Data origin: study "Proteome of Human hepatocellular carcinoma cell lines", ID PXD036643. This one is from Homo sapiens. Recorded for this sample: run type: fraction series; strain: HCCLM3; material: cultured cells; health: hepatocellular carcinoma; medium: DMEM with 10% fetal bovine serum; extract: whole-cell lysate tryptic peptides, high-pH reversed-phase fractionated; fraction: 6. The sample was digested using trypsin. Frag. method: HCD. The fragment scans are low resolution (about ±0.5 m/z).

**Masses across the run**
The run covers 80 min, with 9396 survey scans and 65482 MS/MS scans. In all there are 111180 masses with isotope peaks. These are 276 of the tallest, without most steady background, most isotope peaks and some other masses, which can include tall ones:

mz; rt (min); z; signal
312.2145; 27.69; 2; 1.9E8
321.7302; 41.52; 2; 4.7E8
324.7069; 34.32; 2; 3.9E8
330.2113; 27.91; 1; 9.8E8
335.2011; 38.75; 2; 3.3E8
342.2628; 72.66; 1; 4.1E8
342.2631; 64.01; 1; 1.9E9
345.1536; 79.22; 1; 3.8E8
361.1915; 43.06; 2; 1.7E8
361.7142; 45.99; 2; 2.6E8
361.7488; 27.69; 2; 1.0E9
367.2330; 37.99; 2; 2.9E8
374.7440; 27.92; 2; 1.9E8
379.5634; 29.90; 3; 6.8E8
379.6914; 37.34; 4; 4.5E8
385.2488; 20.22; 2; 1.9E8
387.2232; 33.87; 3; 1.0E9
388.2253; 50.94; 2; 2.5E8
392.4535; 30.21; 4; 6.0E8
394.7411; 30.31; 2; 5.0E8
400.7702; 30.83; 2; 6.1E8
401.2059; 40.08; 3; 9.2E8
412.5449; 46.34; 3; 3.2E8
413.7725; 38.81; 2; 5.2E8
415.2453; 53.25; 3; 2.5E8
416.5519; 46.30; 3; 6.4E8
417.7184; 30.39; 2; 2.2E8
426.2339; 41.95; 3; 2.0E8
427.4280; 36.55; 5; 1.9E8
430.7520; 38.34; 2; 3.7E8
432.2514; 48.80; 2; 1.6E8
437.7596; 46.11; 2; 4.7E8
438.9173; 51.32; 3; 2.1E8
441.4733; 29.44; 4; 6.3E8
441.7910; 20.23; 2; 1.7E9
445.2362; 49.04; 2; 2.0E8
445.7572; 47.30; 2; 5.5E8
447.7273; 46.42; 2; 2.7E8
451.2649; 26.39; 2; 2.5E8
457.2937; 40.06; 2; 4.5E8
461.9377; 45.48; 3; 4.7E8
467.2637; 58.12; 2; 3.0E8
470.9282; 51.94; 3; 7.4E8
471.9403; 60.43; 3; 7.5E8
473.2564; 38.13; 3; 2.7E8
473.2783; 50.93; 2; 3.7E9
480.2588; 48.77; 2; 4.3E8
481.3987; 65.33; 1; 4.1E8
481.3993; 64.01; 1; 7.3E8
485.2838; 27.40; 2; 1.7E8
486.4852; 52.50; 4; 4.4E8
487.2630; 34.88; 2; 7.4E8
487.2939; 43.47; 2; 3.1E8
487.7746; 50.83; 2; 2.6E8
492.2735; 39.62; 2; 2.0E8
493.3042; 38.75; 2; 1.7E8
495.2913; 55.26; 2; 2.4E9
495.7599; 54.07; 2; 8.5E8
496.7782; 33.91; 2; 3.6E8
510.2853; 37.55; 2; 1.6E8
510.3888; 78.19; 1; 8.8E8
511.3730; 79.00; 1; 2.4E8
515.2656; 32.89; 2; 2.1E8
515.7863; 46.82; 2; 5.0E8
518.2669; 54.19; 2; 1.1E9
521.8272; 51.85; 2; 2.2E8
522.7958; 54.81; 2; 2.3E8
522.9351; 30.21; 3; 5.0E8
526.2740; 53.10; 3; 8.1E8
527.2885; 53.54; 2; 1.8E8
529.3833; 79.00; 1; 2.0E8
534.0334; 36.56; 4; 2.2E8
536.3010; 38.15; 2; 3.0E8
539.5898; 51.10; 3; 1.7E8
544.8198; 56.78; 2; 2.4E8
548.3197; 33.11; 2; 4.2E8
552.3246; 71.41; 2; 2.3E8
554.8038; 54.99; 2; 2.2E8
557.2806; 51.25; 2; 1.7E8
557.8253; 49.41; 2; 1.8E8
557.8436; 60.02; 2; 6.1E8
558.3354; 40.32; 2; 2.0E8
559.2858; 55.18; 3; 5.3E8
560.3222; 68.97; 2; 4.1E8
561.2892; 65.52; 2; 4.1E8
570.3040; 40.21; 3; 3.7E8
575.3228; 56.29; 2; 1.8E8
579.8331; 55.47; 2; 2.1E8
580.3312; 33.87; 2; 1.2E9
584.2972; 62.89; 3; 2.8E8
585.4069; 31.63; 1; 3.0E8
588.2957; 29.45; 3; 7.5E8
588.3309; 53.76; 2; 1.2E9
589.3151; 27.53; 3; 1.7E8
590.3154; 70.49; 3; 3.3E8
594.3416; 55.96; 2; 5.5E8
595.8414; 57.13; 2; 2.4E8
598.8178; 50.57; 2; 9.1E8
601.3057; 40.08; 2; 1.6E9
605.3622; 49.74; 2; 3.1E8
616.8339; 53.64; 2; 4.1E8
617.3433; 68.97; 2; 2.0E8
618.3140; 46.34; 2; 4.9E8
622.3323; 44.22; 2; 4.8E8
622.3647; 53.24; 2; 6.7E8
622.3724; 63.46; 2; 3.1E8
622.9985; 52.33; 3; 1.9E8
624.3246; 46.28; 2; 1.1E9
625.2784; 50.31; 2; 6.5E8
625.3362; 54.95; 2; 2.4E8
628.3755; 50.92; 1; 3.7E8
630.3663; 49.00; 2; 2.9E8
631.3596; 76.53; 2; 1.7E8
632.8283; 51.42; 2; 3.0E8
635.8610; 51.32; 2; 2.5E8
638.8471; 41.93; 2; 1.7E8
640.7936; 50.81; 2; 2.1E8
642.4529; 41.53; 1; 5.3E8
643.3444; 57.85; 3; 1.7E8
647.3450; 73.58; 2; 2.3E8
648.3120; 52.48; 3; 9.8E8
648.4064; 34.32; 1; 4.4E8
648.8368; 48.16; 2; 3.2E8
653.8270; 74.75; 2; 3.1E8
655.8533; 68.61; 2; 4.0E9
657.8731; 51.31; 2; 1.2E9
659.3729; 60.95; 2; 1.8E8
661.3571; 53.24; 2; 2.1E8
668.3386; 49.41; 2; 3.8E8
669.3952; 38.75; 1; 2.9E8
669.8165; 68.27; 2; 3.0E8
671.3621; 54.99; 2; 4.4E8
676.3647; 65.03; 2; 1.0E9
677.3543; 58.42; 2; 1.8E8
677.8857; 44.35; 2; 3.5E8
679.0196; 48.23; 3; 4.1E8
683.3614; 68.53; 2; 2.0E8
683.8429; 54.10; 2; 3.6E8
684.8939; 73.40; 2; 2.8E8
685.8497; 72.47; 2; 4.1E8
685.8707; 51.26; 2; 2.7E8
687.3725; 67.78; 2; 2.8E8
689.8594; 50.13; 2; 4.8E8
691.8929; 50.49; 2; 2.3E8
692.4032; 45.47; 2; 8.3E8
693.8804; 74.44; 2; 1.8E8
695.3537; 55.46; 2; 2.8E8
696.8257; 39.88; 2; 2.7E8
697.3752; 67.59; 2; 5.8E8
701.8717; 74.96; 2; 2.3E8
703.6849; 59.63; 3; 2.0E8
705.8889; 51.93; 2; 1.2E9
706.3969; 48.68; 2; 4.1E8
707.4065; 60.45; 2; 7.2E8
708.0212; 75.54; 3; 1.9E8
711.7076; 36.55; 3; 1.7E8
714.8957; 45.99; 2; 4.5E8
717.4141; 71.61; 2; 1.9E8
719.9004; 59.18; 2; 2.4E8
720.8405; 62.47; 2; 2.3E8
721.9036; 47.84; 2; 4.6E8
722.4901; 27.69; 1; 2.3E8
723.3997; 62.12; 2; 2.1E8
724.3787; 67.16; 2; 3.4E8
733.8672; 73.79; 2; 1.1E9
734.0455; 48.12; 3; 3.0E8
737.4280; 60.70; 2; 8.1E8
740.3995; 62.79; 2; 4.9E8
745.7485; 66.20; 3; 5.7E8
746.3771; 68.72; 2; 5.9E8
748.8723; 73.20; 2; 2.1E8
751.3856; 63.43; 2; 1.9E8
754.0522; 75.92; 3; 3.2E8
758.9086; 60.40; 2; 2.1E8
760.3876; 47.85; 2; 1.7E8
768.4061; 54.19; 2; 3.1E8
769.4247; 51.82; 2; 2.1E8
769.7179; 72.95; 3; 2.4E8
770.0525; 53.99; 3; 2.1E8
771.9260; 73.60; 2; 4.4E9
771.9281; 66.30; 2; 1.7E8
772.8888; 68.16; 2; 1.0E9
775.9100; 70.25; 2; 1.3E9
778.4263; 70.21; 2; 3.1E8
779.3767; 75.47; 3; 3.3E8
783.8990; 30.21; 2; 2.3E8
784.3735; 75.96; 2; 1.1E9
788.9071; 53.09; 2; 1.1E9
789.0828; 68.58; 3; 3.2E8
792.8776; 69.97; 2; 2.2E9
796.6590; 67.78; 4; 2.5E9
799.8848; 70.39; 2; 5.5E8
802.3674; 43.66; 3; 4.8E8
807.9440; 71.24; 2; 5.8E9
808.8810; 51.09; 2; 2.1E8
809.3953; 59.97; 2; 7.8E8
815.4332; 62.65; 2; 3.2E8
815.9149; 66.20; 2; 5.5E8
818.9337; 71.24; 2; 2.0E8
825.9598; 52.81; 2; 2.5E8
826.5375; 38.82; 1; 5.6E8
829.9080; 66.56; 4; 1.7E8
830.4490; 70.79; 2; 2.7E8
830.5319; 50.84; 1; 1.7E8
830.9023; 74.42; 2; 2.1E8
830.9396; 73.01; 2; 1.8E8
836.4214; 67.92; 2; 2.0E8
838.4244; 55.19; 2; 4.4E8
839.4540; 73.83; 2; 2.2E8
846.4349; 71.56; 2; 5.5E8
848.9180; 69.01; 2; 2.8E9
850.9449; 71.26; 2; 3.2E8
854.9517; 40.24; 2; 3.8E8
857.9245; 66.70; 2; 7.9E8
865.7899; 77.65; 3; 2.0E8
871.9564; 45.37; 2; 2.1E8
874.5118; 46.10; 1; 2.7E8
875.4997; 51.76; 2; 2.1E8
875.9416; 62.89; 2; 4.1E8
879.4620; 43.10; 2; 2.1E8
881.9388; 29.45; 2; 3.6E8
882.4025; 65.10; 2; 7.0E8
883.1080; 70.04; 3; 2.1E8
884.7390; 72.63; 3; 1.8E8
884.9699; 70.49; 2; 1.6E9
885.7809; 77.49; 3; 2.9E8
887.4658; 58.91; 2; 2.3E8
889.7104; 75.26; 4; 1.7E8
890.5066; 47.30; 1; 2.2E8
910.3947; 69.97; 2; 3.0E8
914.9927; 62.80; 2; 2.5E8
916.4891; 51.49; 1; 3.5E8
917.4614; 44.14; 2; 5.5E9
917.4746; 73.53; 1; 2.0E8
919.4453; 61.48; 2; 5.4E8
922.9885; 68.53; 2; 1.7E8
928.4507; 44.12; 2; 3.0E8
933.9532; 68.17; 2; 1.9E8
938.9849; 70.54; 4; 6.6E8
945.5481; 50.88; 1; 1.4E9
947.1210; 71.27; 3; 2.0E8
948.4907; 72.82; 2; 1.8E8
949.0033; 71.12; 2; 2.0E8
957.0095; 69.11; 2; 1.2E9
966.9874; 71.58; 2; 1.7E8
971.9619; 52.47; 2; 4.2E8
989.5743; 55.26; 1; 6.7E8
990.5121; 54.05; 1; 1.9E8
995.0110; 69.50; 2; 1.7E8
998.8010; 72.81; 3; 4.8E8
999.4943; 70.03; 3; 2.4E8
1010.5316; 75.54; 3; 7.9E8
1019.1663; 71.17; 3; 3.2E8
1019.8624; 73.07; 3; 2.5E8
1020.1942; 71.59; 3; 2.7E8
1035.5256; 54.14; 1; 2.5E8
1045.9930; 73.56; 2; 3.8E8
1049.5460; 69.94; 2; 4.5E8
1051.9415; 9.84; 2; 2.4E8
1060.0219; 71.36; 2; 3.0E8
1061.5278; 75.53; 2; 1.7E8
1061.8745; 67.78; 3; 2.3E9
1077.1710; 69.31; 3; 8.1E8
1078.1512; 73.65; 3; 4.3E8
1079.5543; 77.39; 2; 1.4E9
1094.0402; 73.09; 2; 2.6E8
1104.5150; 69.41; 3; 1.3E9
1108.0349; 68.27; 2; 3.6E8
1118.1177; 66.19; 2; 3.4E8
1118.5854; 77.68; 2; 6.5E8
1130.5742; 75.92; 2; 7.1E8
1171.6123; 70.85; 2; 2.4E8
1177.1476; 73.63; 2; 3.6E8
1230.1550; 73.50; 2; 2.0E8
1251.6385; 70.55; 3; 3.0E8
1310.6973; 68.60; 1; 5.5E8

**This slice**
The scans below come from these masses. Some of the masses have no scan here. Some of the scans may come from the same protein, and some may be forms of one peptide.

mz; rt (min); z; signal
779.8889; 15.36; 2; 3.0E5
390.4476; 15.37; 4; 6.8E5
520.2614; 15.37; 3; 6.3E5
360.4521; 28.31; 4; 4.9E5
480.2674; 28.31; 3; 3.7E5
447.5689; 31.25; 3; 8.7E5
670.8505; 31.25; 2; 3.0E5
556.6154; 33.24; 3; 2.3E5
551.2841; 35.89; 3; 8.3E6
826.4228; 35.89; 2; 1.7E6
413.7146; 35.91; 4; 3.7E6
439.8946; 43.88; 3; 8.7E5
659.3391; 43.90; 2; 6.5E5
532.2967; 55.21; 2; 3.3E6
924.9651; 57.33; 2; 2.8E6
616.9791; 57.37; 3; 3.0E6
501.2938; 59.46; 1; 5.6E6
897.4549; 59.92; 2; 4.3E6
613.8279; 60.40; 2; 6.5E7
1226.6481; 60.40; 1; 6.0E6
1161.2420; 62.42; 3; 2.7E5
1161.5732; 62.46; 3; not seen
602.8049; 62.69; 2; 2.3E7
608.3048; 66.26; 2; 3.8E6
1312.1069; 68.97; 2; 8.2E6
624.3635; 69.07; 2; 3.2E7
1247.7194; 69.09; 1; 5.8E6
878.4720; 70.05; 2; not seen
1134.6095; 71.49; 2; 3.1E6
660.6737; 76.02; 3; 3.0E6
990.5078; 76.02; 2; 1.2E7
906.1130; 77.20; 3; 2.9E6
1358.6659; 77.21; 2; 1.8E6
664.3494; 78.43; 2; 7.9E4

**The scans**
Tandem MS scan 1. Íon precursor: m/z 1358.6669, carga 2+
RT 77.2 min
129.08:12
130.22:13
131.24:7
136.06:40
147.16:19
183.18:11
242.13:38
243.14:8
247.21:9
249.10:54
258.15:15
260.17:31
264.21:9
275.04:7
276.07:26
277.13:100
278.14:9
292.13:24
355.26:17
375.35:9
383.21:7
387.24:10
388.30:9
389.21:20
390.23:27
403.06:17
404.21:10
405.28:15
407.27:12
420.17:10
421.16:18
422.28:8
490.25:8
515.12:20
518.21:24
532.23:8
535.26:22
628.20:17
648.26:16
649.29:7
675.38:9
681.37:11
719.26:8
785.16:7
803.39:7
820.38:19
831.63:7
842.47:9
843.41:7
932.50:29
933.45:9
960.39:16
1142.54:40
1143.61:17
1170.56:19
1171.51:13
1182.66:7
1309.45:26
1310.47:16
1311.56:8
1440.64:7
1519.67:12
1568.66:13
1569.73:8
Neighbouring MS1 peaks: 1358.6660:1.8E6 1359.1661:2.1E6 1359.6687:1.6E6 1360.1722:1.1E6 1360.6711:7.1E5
Ion assignments: {"147.16": "y1", "260.17": "y2", "375.35": "y3", "535.26": "y4", "648.26": "y5", "719.26": "y6", "820.38": "y7", "1568.66": "y13", "785.16": "y13^2+", "277.13": "b2", "390.23": "b3", "681.37": "b5", "129.08": "y1-H2O", "242.13": "y2-H2O", "803.39": "y7-NH3", "1142.54": "y10-H2O", "249.10": "a2", "490.25": "a4", "518.21": "b4 or y4-NH3", "649.29": "y5 isotope", "1569.73": "y13 isotope"}
Candidates:
- YLLQYQEPIPC[Carbamidomethyl]EQLVTALC[Carbamidomethyl]DIK, carrying a sodium ion in place of a proton (+21.982 Da) at an undetermined site	fairly high, 90%
Source protein: Proteasome subunit alpha type-4 (PSMA4, P25789)

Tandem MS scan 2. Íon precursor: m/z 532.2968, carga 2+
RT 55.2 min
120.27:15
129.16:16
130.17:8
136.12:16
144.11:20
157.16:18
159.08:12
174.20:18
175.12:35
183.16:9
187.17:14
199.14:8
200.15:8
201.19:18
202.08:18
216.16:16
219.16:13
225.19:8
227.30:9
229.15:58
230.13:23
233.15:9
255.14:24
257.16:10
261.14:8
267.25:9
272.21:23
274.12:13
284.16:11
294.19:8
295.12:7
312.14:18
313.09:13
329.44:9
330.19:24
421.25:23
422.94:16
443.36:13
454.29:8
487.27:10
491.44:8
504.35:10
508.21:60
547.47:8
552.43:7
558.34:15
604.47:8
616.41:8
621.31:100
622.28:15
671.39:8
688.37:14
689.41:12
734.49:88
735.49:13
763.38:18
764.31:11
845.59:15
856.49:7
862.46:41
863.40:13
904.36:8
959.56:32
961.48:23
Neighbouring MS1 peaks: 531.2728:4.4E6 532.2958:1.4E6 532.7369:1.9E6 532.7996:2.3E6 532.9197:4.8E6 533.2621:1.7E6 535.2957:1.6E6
Ion assignments: {"175.12": "y1", "274.12": "y2", "421.25": "y3", "508.21": "y4", "621.31": "y5", "734.49": "y6", "862.46": "y7", "202.08": "b2", "330.19": "b3", "443.36": "b4", "257.16": "y2-NH3", "312.14": "b3-H2O", "622.28": "y5 isotope", "735.49": "y6 isotope", "863.40": "y7 isotope"}
Candidates:
- NSQLLSFVR	high, 99%
Source protein: Transferrin receptor protein 1 (TFRC, P02786)

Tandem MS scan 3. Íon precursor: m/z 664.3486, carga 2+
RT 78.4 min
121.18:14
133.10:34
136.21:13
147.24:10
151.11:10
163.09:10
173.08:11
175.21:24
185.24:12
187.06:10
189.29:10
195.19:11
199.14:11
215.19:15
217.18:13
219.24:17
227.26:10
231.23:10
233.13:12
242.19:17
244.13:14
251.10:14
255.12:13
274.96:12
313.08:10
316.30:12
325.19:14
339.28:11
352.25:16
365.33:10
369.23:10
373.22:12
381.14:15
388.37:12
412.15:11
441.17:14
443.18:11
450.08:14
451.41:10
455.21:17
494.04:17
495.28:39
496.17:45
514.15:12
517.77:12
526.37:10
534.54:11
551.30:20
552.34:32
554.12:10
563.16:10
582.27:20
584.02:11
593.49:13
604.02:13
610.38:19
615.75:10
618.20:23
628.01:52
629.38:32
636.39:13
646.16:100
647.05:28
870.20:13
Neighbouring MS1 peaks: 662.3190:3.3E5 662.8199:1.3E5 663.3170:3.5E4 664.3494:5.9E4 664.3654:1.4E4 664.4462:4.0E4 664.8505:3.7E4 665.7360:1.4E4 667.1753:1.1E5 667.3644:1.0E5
Ion assignments: none
Candidates: no reliable match

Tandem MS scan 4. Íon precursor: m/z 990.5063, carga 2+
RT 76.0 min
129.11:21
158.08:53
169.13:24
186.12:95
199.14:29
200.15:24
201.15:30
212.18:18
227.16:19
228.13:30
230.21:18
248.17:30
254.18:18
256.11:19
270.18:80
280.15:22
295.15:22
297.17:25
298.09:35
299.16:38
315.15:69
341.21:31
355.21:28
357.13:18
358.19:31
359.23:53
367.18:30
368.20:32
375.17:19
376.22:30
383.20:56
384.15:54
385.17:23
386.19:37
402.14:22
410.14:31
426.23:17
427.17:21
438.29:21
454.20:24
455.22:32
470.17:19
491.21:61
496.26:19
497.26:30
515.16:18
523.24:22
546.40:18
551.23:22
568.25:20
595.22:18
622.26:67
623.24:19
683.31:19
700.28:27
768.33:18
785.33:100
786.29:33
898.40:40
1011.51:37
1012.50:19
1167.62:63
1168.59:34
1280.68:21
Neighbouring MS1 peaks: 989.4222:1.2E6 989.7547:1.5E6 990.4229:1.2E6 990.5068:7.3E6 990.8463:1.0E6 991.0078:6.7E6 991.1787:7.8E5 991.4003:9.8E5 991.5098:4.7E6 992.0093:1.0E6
Ion assignments: {"248.17": "y2", "376.22": "y3", "491.21": "y4", "622.26": "y5", "785.33": "y6", "898.40": "y7", "1011.51": "y8", "1167.62": "y10", "1280.68": "y11", "186.12": "b2", "315.15": "b3", "402.14": "b4", "515.16": "b5", "700.28": "b7", "129.11": "y1-H2O", "230.21": "y2-H2O", "359.23": "y3-NH3", "768.33": "y6-NH3", "169.13": "b2-NH3", "297.17": "b3-H2O", "298.09": "b3-NH3", "497.26": "b5-H2O", "683.31": "b7-NH3", "158.08": "a2", "623.24": "y5 isotope", "786.29": "y6 isotope", "1012.50": "y8 isotope", "1168.59": "y10 isotope"}
Candidates:
- NAESLNAIGVLIYMDQTK	high, 99%
Source protein: Transferrin receptor protein 1 (TFRC, P02786)

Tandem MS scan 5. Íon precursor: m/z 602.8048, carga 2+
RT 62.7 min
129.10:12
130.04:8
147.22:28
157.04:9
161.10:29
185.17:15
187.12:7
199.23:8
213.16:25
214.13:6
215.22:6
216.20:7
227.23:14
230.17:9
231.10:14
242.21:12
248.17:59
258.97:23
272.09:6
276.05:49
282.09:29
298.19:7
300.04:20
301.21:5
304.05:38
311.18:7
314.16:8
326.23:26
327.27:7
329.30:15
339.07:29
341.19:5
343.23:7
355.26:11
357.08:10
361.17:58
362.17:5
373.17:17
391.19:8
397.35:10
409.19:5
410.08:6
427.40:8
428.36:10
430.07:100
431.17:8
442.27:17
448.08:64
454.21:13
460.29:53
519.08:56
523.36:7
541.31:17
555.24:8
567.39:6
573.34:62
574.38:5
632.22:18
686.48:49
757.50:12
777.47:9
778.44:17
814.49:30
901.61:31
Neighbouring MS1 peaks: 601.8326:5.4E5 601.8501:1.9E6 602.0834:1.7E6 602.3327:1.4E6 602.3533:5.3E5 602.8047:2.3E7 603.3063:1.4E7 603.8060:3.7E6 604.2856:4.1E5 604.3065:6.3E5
Ion assignments: {"304.05": "y2", "573.34": "y4", "373.17": "b3", "632.22": "b6", "901.61": "b8", "157.04": "y1-H2O", "555.24": "y4-H2O", "814.49": "y7-H2O", "355.26": "b3-H2O", "442.27": "b4-H2O or y3-H2O", "460.29": "y3 or b4", "574.38": "y4 isotope"}
Candidates:
- QPM[Oxidation]SATLRER	low, 40%
- DSTSVPVTAEAK	very low, 5%
Another sequence also explains some of the peaks.
Source protein: Swi5-dependent recombination DNA repair protein 1 homolog (SFR1, Q86XK3), if the peptide is right

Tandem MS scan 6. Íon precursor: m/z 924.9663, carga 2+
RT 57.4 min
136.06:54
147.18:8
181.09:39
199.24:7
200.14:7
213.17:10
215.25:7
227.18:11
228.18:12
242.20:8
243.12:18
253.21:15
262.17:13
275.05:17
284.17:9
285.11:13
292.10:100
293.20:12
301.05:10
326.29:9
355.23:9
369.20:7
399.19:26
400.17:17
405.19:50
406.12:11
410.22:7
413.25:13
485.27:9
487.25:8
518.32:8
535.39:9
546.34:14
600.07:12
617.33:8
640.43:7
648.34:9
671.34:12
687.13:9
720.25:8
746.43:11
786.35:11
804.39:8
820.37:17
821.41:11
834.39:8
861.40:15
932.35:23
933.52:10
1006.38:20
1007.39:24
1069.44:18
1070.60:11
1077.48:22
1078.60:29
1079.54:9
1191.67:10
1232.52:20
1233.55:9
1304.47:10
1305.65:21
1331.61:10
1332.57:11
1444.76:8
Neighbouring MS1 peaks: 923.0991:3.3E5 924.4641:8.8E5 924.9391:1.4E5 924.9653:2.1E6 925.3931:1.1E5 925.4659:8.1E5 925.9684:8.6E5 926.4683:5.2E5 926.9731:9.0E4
Ion assignments: {"147.18": "y1", "262.17": "y2", "399.19": "y3", "546.34": "y4", "746.43": "y6", "861.40": "y7", "932.35": "y8", "1069.44": "y9", "535.39": "y9^2+", "1232.52": "y10", "1331.61": "y11", "1444.76": "y12", "292.10": "b2", "405.19": "b3", "518.32": "b4", "617.33": "b5", "275.05": "b2-NH3", "406.12": "b3 isotope", "933.52": "y8 isotope", "1070.60": "y9 isotope", "1233.55": "y10 isotope"}
Candidates:
- YQLLVYHADSLFHDK	high, 99%
Source protein: Anaphase-promoting complex subunit 7 (ANAPC7, Q9UJX3)

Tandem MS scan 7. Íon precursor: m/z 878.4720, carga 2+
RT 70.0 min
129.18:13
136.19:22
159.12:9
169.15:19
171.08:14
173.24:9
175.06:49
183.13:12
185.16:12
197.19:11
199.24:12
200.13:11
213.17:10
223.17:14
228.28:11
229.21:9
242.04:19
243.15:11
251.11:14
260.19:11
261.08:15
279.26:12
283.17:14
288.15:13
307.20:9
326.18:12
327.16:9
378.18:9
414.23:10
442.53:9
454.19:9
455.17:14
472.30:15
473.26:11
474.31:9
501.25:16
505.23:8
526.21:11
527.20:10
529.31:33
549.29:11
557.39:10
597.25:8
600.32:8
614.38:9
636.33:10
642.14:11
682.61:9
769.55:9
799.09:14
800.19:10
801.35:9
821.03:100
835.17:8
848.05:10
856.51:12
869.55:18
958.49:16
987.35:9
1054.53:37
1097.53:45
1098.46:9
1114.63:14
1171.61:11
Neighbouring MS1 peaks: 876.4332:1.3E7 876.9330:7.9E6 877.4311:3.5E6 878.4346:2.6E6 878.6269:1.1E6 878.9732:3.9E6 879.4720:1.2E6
Ion assignments: {"175.06": "y1", "288.15": "y2", "557.39": "y5", "769.55": "y7", "1114.63": "y10", "821.03": "y14^2+", "279.26": "b2", "529.31": "b4", "642.14": "b5", "987.35": "b8", "1097.53": "y10-NH3", "261.08": "b2-H2O", "251.11": "a2", "501.25": "a4", "614.38": "a5 or y11^2+", "869.55": "prec-H2O^2+", "136.19": "immonium Y", "1098.46": "y10-NH3 isotope"}
Candidates:
- DYLHLPPEIVPATLR, carrying a sodium ion in place of a proton (+21.982 Da) at an undetermined site	fairly high, 90%
Source protein: Small ribosomal subunit protein eS10 (RPS10, P46783)

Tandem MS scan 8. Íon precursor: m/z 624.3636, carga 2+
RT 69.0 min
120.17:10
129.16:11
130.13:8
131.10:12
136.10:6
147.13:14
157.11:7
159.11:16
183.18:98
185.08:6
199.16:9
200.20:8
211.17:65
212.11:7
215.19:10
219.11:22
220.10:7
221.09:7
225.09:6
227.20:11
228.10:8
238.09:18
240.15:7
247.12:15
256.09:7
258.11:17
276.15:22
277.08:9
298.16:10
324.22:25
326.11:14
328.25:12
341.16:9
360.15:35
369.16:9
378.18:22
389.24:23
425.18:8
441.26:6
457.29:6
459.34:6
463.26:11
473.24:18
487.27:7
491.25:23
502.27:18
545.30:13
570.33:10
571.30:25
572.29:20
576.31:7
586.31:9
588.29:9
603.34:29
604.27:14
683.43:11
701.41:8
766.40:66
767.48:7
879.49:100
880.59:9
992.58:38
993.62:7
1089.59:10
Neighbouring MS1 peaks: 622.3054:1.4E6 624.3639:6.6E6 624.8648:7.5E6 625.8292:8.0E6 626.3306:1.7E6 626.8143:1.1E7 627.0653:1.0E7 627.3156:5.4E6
Ion assignments: {"147.13": "y1", "276.15": "y2", "389.24": "y3", "502.27": "y4", "603.34": "y5", "766.40": "y6", "879.49": "y7", "992.58": "y8", "1089.59": "y9", "545.30": "y9^2+", "159.11": "b2", "256.09": "b3", "369.16": "b4", "129.16": "y1-H2O", "258.11": "y2-H2O", "586.31": "y5-NH3", "238.09": "b3-H2O", "131.10": "a2", "341.16": "a4", "136.10": "immonium Y", "604.27": "y5 isotope", "767.48": "y6 isotope", "880.59": "y7 isotope", "993.62": "y8 isotope"}
Candidates:
- ASPLLYTLIEK	high, 99%
Source protein: Transferrin receptor protein 1 (TFRC, P02786)

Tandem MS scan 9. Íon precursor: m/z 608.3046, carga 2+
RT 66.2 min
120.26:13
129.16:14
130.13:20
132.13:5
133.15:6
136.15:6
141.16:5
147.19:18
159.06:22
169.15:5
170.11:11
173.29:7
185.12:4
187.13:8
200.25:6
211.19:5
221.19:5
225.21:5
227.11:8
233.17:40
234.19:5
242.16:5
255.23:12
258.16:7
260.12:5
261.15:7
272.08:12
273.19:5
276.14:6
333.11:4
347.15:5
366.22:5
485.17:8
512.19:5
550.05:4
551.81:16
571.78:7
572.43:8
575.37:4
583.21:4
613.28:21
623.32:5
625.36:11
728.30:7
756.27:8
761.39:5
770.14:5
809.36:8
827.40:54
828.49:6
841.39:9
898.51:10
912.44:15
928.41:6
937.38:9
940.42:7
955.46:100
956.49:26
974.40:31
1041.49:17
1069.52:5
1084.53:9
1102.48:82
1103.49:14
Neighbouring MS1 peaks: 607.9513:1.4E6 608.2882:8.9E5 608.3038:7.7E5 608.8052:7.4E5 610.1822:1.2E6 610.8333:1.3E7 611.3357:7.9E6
Ion assignments: {"147.19": "y1", "276.14": "y2", "841.39": "y7", "898.51": "y8", "955.46": "y9", "1102.48": "y10", "551.81": "y10^2+", "261.15": "b2", "625.36": "b6", "756.27": "b7", "940.42": "b9", "1069.52": "b10", "129.16": "y1-H2O", "130.13": "y1-NH3", "258.16": "y2-H2O", "937.38": "y9-H2O", "1084.53": "y10-H2O", "233.17": "a2", "912.44": "a9", "1041.49": "a10", "120.26": "immonium F", "956.49": "y9 isotope", "1103.49": "y10 isotope"}
Candidates:
- IFGGLDMLAEK with a sodium ion in place of a proton (+21.982 Da); the site is not settled	fairly high, 90%
Source protein: Acidic leucine-rich nuclear phosphoprotein 32 family member B (ANP32B, Q92688)

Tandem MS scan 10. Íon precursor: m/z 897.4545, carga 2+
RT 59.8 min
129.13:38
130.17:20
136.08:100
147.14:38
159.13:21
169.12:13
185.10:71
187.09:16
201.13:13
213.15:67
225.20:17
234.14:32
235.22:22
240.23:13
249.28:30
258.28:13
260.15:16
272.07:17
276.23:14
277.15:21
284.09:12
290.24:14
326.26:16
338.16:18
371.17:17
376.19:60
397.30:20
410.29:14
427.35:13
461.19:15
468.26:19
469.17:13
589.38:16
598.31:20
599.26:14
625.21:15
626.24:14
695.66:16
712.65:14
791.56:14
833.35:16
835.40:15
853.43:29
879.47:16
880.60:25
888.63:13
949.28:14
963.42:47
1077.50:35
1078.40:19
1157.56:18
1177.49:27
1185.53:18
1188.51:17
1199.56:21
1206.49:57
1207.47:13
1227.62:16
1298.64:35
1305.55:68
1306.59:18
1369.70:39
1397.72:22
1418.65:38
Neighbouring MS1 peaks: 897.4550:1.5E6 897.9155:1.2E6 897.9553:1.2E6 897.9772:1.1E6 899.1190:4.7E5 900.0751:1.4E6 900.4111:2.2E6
Ion assignments: {"147.14": "y1", "234.14": "y2", "397.30": "y3", "468.26": "y4", "1206.49": "y11", "1305.55": "y12", "1418.65": "y13", "791.56": "y14^2+", "213.15": "b2", "376.19": "b3", "853.43": "b7", "1227.62": "b11", "1397.72": "b13", "129.13": "y1-H2O", "1188.51": "y11-H2O", "835.40": "b7-H2O", "185.10": "a2", "1199.56": "a11", "888.63": "prec-H2O^2+", "136.08": "immonium Y", "1207.47": "y11 isotope", "1306.59": "y12 isotope"}
Candidates:
- LVYLVENPGGYVAYSK, carrying a sodium ion in place of a proton (+21.982 Da) at an undetermined site	fairly high, 90%
Source protein: Transferrin receptor protein 1 (TFRC, P02786)

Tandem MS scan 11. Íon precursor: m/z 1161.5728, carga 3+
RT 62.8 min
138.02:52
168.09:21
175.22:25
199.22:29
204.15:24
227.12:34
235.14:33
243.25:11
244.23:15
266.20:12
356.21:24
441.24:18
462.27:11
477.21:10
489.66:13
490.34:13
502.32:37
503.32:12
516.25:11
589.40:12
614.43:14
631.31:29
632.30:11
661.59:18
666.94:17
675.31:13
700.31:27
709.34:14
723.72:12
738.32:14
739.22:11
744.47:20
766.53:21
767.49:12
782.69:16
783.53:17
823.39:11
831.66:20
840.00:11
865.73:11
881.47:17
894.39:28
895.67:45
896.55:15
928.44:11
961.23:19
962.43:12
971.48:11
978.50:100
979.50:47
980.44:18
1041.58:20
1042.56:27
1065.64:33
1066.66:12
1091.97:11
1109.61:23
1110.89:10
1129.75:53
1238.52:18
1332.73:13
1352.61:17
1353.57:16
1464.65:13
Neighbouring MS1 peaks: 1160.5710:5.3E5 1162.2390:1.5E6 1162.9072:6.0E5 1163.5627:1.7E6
Ion assignments: {"175.22": "y1", "502.32": "y4", "631.31": "y5", "744.47": "y6", "881.47": "y7", "978.50": "y8", "1109.61": "y9", "1238.52": "y10", "1352.61": "y11", "227.12": "b2", "356.21": "b3", "235.14": "b4^2+", "766.53": "b6", "894.39": "b7", "1041.58": "b8", "1332.73": "b11", "666.94": "b11^2+", "723.72": "b12^2+", "831.66": "b14^2+", "895.67": "b15^2+", "1065.64": "b18^2+", "614.43": "y5-NH3", "199.22": "a2", "441.24": "y7^2+ or a4", "503.32": "y4 isotope", "632.30": "y5 isotope", "767.49": "b6 isotope", "979.50": "y8 isotope", "1353.57": "y11 isotope"}
Candidates:
- IIELC[Carbamidomethyl]HQFPHGITDQVIQNEMPHIEAQQR selected as M+1	fairly high, 95%
Source protein: DNA-directed RNA polymerase III subunit RPC6 (POLR3F, Q9H1D9)

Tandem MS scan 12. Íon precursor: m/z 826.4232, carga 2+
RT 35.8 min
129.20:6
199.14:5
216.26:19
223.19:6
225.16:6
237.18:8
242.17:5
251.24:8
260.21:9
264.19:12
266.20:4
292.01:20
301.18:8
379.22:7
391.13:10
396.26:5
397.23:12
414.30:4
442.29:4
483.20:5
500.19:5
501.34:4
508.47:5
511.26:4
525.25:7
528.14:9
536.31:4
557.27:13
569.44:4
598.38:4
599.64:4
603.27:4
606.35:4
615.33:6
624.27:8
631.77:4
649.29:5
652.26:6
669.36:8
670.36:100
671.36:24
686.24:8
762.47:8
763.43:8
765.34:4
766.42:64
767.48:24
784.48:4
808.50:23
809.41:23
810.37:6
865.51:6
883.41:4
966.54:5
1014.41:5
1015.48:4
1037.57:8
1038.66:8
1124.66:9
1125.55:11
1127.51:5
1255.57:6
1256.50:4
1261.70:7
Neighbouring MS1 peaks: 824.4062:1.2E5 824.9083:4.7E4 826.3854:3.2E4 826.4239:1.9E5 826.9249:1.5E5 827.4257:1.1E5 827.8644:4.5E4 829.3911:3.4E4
Ion assignments: {"260.21": "y2", "397.23": "y3", "525.25": "y4", "966.54": "y9", "1037.57": "y10", "1124.66": "y11", "1261.70": "y12", "292.01": "b2", "391.13": "b3", "528.14": "b4", "615.33": "b5", "686.24": "b6", "1014.41": "b10", "1127.51": "b11", "1255.57": "b12", "242.17": "y2-H2O", "379.22": "y3-H2O", "883.41": "b9-H2O", "264.19": "a2", "500.19": "a4", "1256.50": "b12 isotope"}
Candidates:
- C[Carbamidomethyl]MVHSAGGTLIQHLK	high, 99%
Source protein: Acetoacetyl-CoA synthetase (AACS, Q86V21)

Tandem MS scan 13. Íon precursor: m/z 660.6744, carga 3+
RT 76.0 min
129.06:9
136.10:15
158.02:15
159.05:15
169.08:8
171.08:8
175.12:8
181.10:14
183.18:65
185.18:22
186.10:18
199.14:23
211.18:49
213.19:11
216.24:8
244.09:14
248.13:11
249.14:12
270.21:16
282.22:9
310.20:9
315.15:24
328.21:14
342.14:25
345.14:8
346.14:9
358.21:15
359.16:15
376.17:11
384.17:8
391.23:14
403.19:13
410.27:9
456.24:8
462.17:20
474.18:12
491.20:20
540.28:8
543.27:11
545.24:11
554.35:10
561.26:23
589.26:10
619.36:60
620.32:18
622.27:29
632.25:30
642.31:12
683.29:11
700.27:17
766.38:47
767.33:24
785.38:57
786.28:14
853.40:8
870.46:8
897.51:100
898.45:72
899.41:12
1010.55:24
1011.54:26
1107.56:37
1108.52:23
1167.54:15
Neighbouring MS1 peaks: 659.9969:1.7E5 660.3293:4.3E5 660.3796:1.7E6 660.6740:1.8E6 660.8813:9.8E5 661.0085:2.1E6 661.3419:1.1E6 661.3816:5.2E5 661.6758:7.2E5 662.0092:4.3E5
Same neutral mass as scan 4, at another charge and at about the same time. Shared peaks include scan 4's b7, y2, y3, y4, y5, y6, y8 and y10.
Ion assignments: {"248.13": "y2", "376.17": "y3", "491.20": "y4", "622.27": "y5", "785.38": "y6", "1011.54": "y8", "1167.54": "y10", "315.15": "b3", "700.27": "b7", "870.46": "b9", "358.21": "y3-H2O", "169.08": "b2-NH3", "384.17": "b4-H2O", "683.29": "b7-NH3", "158.02": "a2 or b3^2+", "136.10": "immonium Y", "786.28": "y6 isotope"}
Candidates:
- NAESLNAIGVLIYMDQTK	high, 99%
Source protein: Transferrin receptor protein 1 (TFRC, P02786)

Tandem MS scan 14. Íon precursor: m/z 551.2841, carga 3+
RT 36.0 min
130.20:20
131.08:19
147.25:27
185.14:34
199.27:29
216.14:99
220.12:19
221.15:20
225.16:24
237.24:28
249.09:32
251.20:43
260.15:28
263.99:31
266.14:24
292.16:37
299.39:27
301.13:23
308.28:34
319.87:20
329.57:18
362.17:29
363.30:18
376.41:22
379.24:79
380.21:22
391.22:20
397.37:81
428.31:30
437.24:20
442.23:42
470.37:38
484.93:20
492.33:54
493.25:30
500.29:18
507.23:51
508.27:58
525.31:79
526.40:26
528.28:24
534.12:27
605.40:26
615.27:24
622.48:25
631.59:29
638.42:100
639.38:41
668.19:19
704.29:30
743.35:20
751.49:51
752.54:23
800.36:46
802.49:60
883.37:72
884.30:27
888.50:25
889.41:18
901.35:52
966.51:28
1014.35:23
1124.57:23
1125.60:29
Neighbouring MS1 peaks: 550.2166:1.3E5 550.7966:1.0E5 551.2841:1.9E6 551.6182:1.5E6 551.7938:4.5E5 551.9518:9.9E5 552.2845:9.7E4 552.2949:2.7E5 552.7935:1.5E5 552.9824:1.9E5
Same neutral mass as scan 12, in a different charge state and at about the same time. Recurring here: that scan's b4, b5, b10, y2, y3, y4, y9 and y11.
Ion assignments: {"147.25": "y1", "260.15": "y2", "397.37": "y3", "199.27": "y3^2+", "525.31": "y4", "638.42": "y5", "319.87": "y5^2+", "751.49": "y6", "376.41": "y6^2+", "966.51": "y9", "1124.57": "y11", "631.59": "y12^2+", "292.16": "b2", "391.22": "b3", "528.28": "b4", "615.27": "b5", "308.28": "b5^2+", "743.35": "b7", "800.36": "b8", "901.35": "b9", "1014.35": "b10", "379.24": "y3-H2O", "622.48": "y12-H2O^2+", "668.19": "b6-H2O", "442.23": "b9-H2O^2+", "507.23": "y4-H2O or b10^2+", "526.40": "y4 isotope", "639.38": "y5 isotope", "752.54": "y6 isotope"}
Candidates:
- C[Carbamidomethyl]MVHSAGGTLIQHLK	high, 99%
Source protein: Acetoacetyl-CoA synthetase (AACS, Q86V21)

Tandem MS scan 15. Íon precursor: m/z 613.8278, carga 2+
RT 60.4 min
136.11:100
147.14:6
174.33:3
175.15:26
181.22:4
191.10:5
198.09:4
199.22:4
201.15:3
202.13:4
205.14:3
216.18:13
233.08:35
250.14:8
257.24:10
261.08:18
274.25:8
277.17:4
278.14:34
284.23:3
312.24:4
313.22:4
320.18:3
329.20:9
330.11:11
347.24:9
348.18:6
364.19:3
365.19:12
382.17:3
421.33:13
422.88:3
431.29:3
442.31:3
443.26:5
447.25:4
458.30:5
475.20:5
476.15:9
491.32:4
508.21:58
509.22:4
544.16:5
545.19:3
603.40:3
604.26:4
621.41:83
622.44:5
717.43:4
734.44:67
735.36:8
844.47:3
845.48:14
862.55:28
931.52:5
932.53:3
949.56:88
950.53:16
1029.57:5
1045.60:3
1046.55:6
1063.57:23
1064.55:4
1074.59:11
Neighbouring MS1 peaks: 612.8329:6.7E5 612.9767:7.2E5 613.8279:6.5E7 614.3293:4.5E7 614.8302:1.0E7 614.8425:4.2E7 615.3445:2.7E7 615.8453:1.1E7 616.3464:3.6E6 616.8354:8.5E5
Compared with scan 2, the neutral mass is about 163.06 Da heavier. The peaks in common include scan 2's y1, y2, y3, y4, y5, y6 and y7. Shifted by that mass: that scan's b2 to 365.19 (b3 here).
Ion assignments: {"175.15": "y1", "274.25": "y2", "421.33": "y3", "508.21": "y4", "621.41": "y5", "734.44": "y6", "862.55": "y7", "949.56": "y8", "1063.57": "y9", "278.14": "b2", "365.19": "b3", "257.24": "y2-NH3", "491.32": "y4-NH3", "603.40": "y5-H2O", "717.43": "y6-NH3", "844.47": "y7-H2O", "845.48": "y7-NH3", "931.52": "y8-H2O", "1045.60": "y9-H2O", "1046.55": "y9-NH3", "261.08": "b2-NH3", "347.24": "b3-H2O", "475.20": "b4-H2O", "476.15": "b4-NH3", "250.14": "a2", "509.22": "y4 isotope", "622.44": "y5 isotope", "735.36": "y6 isotope", "950.53": "y8 isotope", "1064.55": "y9 isotope"}
Candidates:
- YNSQLLSFVR	high, 99%
Source protein: Transferrin receptor protein 1 (TFRC, P02786)

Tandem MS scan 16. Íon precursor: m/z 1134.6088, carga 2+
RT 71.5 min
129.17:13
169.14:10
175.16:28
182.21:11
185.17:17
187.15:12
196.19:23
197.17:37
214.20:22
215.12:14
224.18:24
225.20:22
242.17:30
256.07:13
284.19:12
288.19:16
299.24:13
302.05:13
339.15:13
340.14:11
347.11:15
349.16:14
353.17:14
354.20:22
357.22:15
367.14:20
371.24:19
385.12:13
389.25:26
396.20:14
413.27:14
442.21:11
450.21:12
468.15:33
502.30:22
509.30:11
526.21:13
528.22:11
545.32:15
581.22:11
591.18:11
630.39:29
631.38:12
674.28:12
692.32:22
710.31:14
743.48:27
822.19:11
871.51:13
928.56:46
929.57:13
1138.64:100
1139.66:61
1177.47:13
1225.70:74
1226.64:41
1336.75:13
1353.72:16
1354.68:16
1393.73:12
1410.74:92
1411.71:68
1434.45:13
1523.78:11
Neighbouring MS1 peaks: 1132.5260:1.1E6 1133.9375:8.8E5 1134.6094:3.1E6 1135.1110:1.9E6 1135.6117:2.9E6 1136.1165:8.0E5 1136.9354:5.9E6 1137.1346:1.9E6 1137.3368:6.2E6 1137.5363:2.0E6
Ion assignments: {"175.16": "y1", "288.19": "y2", "389.25": "y3", "502.30": "y4", "630.39": "y5", "743.48": "y6", "871.51": "y7", "928.56": "y8", "1138.64": "y10", "1225.70": "y11", "1353.72": "y12", "1410.74": "y13", "1523.78": "y14", "242.17": "b2", "1336.75": "y12-NH3", "1393.73": "y13-NH3", "224.18": "b2-H2O", "353.17": "b3-H2O", "354.20": "b3-NH3", "468.15": "b4-H2O", "526.21": "b5-NH3", "214.20": "a2", "371.24": "b3 or y3-H2O", "631.38": "y5 isotope", "929.57": "y8 isotope", "1139.66": "y10 isotope", "1226.64": "y11 isotope", "1354.68": "y12 isotope", "1411.71": "y13 isotope"}
Candidates:
- QLEN[Deamidated]GTTLGQSPLGQIQLTIR	high, 99%
Source protein: Extended synaptotagmin-2 (ESYT2, A0FGR8)

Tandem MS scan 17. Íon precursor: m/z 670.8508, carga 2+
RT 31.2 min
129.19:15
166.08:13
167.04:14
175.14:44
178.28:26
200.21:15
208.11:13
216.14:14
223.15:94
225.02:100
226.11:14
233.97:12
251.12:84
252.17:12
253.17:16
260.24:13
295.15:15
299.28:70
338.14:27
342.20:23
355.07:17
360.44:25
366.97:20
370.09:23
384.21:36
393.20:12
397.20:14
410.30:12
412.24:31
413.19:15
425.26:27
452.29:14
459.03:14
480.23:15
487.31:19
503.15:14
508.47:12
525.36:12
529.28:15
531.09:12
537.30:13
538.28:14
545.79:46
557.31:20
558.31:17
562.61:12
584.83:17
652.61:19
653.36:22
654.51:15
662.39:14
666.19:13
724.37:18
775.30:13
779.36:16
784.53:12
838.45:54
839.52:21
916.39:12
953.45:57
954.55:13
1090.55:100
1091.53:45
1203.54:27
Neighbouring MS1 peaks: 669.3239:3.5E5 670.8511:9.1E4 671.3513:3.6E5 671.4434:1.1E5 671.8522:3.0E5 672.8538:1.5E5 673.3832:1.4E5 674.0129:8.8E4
Ion assignments: {"175.14": "y1", "425.26": "y3", "538.28": "y4", "724.37": "y5", "838.45": "y6", "953.45": "y7", "1090.55": "y8", "545.79": "y8^2+", "1203.54": "y9", "251.12": "b2", "503.15": "b4", "916.39": "b7", "295.15": "y2-NH3", "370.09": "b3-H2O", "223.15": "a2", "839.52": "y6 isotope", "954.55": "y7 isotope", "1091.53": "y8 isotope"}
Candidates:
- HLHDNWILHR	high, 99%
Source protein: Cyclin-dependent kinase 11A (CDK11A, Q9UQ88) (or a close relative)

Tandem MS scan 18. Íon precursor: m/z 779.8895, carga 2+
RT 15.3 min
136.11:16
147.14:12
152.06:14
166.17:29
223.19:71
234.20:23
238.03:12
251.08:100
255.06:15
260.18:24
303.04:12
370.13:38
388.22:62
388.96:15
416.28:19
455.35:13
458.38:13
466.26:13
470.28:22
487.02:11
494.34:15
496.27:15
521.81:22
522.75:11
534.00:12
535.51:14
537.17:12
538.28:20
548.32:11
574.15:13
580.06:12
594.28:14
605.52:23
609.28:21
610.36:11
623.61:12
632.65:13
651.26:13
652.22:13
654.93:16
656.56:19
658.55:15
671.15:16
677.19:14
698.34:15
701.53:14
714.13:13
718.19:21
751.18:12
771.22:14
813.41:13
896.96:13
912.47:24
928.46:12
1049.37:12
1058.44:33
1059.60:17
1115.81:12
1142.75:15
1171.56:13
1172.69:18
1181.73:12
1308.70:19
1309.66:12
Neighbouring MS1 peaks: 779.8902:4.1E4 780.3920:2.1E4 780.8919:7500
Ion assignments: {"147.14": "y1", "260.18": "y2", "548.32": "y4", "813.41": "y6", "1058.44": "y8", "1171.56": "y9", "1308.70": "y10", "654.93": "y10^2+", "251.08": "b2", "223.19": "a2", "370.13": "b3-H2O or y3-H2O", "388.22": "y3 or b3", "1059.60": "y8 isotope", "1309.66": "y10 isotope"}
Candidates:
- LHHIMNHQC[Carbamidomethyl]QLK	high, 99%
Source protein: E3 ubiquitin-protein ligase SMURF1 (SMURF1, Q9HCE7)

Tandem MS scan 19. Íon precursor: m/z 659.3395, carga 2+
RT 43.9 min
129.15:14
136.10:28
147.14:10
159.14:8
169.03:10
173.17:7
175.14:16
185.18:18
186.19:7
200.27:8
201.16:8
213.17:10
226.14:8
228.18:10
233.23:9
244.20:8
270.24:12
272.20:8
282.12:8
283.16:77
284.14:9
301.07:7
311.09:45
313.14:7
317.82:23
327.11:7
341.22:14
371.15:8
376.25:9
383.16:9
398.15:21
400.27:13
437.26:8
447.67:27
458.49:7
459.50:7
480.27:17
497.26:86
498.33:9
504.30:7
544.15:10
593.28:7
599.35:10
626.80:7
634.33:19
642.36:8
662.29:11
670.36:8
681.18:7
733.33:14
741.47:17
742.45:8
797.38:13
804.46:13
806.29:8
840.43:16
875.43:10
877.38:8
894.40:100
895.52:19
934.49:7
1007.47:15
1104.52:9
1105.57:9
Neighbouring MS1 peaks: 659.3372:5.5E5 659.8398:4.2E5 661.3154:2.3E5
Ion assignments: {"175.14": "y1", "400.27": "y3", "497.26": "y4", "634.33": "y5", "317.82": "y5^2+", "797.38": "y6", "894.40": "y7", "447.67": "y7^2+", "1007.47": "y8", "311.09": "b2", "383.16": "y3-NH3", "480.27": "y4-NH3", "877.38": "y7-NH3", "283.16": "a2", "498.33": "y4 isotope", "895.52": "y7 isotope"}
Candidates:
- YFLPYHPPQR	high, 99%
Source protein: Caspase recruitment domain-containing protein 11 (CARD11, Q9BXL7)

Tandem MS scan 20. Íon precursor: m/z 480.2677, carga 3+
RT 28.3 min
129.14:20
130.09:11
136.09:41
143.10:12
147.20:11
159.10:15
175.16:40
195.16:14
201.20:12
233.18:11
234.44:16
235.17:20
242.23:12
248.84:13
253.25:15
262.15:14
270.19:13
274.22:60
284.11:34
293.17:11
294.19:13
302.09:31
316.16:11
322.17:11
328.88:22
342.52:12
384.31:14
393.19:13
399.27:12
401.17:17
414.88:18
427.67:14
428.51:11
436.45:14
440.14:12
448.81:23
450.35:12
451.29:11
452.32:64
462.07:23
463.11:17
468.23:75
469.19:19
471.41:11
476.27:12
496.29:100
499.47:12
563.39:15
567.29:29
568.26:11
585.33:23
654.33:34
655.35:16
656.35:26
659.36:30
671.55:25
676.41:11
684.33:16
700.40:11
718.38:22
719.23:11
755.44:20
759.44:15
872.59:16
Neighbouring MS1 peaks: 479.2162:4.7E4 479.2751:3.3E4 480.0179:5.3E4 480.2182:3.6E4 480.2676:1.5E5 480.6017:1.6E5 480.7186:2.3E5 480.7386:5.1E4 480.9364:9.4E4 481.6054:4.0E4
Ion assignments: {"175.16": "y1", "274.22": "y2", "468.23": "y4", "567.29": "y5", "654.33": "y6", "755.44": "y7", "471.41": "y9^2+", "671.55": "y12^2+", "401.17": "b3", "201.20": "b3^2+", "585.33": "b5", "293.17": "b5^2+", "684.33": "b6", "284.11": "y5^2+ or b5-H2O^2+", "393.19": "b7^2+ or y3-H2O", "427.67": "y8^2+ or b8-H2O^2+", "469.19": "y4 isotope", "655.35": "y6 isotope"}
Candidates:
- PFRPSVTSVGHVR	high, 99%
Source protein: Caspase recruitment domain-containing protein 11 (CARD11, Q9BXL7)

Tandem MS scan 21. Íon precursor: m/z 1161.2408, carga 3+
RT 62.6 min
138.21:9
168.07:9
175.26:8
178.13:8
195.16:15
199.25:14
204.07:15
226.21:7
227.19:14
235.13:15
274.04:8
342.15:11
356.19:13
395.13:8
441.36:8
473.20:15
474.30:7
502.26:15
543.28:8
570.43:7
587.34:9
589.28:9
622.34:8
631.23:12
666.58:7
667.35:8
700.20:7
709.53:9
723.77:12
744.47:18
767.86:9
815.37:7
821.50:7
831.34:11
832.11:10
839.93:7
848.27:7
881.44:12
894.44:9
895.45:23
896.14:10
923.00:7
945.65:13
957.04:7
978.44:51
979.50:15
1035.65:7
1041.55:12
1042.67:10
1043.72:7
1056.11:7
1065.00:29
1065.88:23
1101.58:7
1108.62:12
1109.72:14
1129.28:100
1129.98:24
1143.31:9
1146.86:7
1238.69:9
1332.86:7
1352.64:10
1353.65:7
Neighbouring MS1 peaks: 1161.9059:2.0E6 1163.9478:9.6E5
Ion assignments: {"502.26": "y4", "631.23": "y5", "744.47": "y6", "881.44": "y7", "978.44": "y8", "1238.69": "y10", "1352.64": "y11", "227.19": "b2", "356.19": "b3", "235.13": "b4^2+", "894.44": "b7", "1041.55": "b8", "831.34": "b14^2+", "895.45": "b15^2+", "199.25": "a2", "979.50": "y8 isotope", "1353.65": "y11 isotope"}
Candidates:
- IIELC[Carbamidomethyl]HQFPHGITDQVIQNEMPHIEAQQR	high, 99%
Source protein: DNA-directed RNA polymerase III subunit RPC6 (POLR3F, Q9H1D9)

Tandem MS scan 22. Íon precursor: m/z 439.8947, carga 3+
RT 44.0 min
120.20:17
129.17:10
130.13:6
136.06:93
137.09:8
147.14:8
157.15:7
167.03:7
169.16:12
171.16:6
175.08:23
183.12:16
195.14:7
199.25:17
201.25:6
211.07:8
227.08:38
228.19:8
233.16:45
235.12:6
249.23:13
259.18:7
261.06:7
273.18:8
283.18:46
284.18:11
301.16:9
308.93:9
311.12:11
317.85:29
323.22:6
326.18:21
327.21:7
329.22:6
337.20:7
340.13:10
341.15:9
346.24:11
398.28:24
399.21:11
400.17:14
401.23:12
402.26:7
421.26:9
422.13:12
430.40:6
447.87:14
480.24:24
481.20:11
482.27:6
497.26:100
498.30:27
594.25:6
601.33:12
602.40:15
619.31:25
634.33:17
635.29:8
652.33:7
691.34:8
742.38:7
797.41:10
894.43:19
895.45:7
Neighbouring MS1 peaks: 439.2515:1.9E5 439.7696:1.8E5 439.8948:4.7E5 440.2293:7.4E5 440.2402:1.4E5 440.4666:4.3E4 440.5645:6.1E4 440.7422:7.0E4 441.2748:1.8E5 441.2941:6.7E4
The same neutral mass as scan 19, at another charge and at about the same time. Shared peaks include scan 19's y1, y3, y4, y5, y5^2+, y6, y7 and y7^2+.
Ion assignments: {"175.08": "y1", "400.17": "y3", "497.26": "y4", "249.23": "y4^2+", "634.33": "y5", "317.85": "y5^2+", "797.41": "y6", "894.43": "y7", "447.87": "y7^2+", "311.12": "b2", "157.15": "y1-H2O", "480.24": "y4-NH3", "283.18": "a2", "120.20": "immonium F", "136.06": "immonium Y", "498.30": "y4 isotope", "635.29": "y5 isotope", "895.45": "y7 isotope"}
Candidates:
- YFLPYHPPQR	high, 99%
Source protein: Caspase recruitment domain-containing protein 11 (CARD11, Q9BXL7)

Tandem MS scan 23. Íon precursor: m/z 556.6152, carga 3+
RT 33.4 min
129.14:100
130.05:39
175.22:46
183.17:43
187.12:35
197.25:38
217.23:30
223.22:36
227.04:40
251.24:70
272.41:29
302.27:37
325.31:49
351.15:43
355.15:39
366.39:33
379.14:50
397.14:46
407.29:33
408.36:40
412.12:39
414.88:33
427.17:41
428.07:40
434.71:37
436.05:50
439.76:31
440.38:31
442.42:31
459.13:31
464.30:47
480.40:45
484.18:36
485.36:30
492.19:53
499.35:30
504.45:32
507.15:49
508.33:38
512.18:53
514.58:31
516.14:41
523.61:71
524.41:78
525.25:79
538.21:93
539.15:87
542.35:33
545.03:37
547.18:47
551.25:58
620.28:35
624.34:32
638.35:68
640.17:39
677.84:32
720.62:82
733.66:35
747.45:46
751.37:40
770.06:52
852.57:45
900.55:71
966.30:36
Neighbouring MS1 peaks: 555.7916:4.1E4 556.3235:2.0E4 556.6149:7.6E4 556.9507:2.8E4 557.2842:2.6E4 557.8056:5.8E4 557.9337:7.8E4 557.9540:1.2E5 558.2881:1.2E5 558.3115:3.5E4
Relative to scan 14, this peptide measures about 15.99 Da heavier. Recurring here: that scan's y3, y4, y5 and y6.
Ion assignments: {"397.14": "y3", "525.25": "y4", "638.35": "y5", "751.37": "y6", "852.57": "y7", "272.41": "b4^2+", "459.13": "b9^2+", "379.14": "a3 or y3-H2O"}
Candidates:
- C[Carbamidomethyl]M[Oxidation]VHSAGGTLIQHLK	high, 99%
Source protein: Acetoacetyl-CoA synthetase (AACS, Q86V21)

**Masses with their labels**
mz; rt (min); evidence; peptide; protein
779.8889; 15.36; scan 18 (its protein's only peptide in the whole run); LHHIMNHQC[Carbamidomethyl]QLK; SMURF1 (rests on one peptide)
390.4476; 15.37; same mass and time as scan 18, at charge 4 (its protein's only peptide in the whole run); LHHIMNHQC[Carbamidomethyl]QLK; SMURF1 (rests on one peptide)
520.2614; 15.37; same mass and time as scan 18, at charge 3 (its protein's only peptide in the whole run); LHHIMNHQC[Carbamidomethyl]QLK; SMURF1 (rests on one peptide)
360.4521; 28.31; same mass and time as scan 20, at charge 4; PFRPSVTSVGHVR; CARD11
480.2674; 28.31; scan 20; PFRPSVTSVGHVR; CARD11
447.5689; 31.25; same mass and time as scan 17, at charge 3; HLHDNWILHR; CDK11A (or a close relative)
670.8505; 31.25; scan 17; HLHDNWILHR; CDK11A (or a close relative)
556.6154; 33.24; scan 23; C[Carbamidomethyl]M[Oxidation]VHSAGGTLIQHLK; AACS
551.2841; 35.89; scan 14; C[Carbamidomethyl]MVHSAGGTLIQHLK; AACS
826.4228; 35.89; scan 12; C[Carbamidomethyl]MVHSAGGTLIQHLK; AACS
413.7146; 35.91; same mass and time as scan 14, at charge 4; C[Carbamidomethyl]MVHSAGGTLIQHLK; AACS
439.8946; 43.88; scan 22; YFLPYHPPQR; CARD11
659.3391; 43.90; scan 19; YFLPYHPPQR; CARD11
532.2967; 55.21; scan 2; NSQLLSFVR; TFRC
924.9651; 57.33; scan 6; YQLLVYHADSLFHDK; ANAPC7
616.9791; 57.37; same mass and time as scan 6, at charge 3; YQLLVYHADSLFHDK; ANAPC7
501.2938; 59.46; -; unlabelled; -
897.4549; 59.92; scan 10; LVYLVENPGGYVAYSK + a sodium ion in place of a proton (+21.982 Da) (site open); TFRC
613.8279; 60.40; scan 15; YNSQLLSFVR; TFRC
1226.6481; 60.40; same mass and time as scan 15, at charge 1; YNSQLLSFVR; TFRC
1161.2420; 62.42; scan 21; IIELC[Carbamidomethyl]HQFPHGITDQVIQNEMPHIEAQQR; POLR3F
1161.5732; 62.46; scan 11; IIELC[Carbamidomethyl]HQFPHGITDQVIQNEMPHIEAQQR selected as M+1; POLR3F
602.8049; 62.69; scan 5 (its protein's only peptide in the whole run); QPM[Oxidation]SATLRER (only a guess); SFR1, if the peptide is right (rests on one peptide)
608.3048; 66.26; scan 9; IFGGLDMLAEK and a sodium ion in place of a proton (+21.982 Da), position not fixed by the fragments; ANP32B
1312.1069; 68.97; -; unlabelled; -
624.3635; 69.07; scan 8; ASPLLYTLIEK; TFRC
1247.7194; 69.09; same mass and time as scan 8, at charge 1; ASPLLYTLIEK; TFRC
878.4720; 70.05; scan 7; DYLHLPPEIVPATLR, carrying a sodium ion in place of a proton (+21.982 Da) at an undetermined site; RPS10
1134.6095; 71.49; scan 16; QLEN[Deamidated]GTTLGQSPLGQIQLTIR; ESYT2
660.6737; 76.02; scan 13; NAESLNAIGVLIYMDQTK; TFRC
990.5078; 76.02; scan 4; NAESLNAIGVLIYMDQTK; TFRC
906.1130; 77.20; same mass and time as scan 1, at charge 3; YLLQYQEPIPC[Carbamidomethyl]EQLVTALC[Carbamidomethyl]DIK with a sodium ion in place of a proton (+21.982 Da) (unlocalised); PSMA4
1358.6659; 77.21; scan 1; YLLQYQEPIPC[Carbamidomethyl]EQLVTALC[Carbamidomethyl]DIK + a sodium ion in place of a proton (+21.982 Da) (site open); PSMA4
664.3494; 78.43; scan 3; unlabelled; -

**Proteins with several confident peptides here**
- Scans 2, 4, 8, 10, 13 and 15: 5 peptides of Transferrin receptor protein 1 (TFRC, P02786). These scans cover residues 209-224, 270-287, 498-508 and 614-623 of its 760 residues.
- Scans 19, 20 and 22: 2 peptides of Caspase recruitment domain-containing protein 11 (CARD11, Q9BXL7). These scans cover residues 489-498 and 648-660 of its 1154 residues.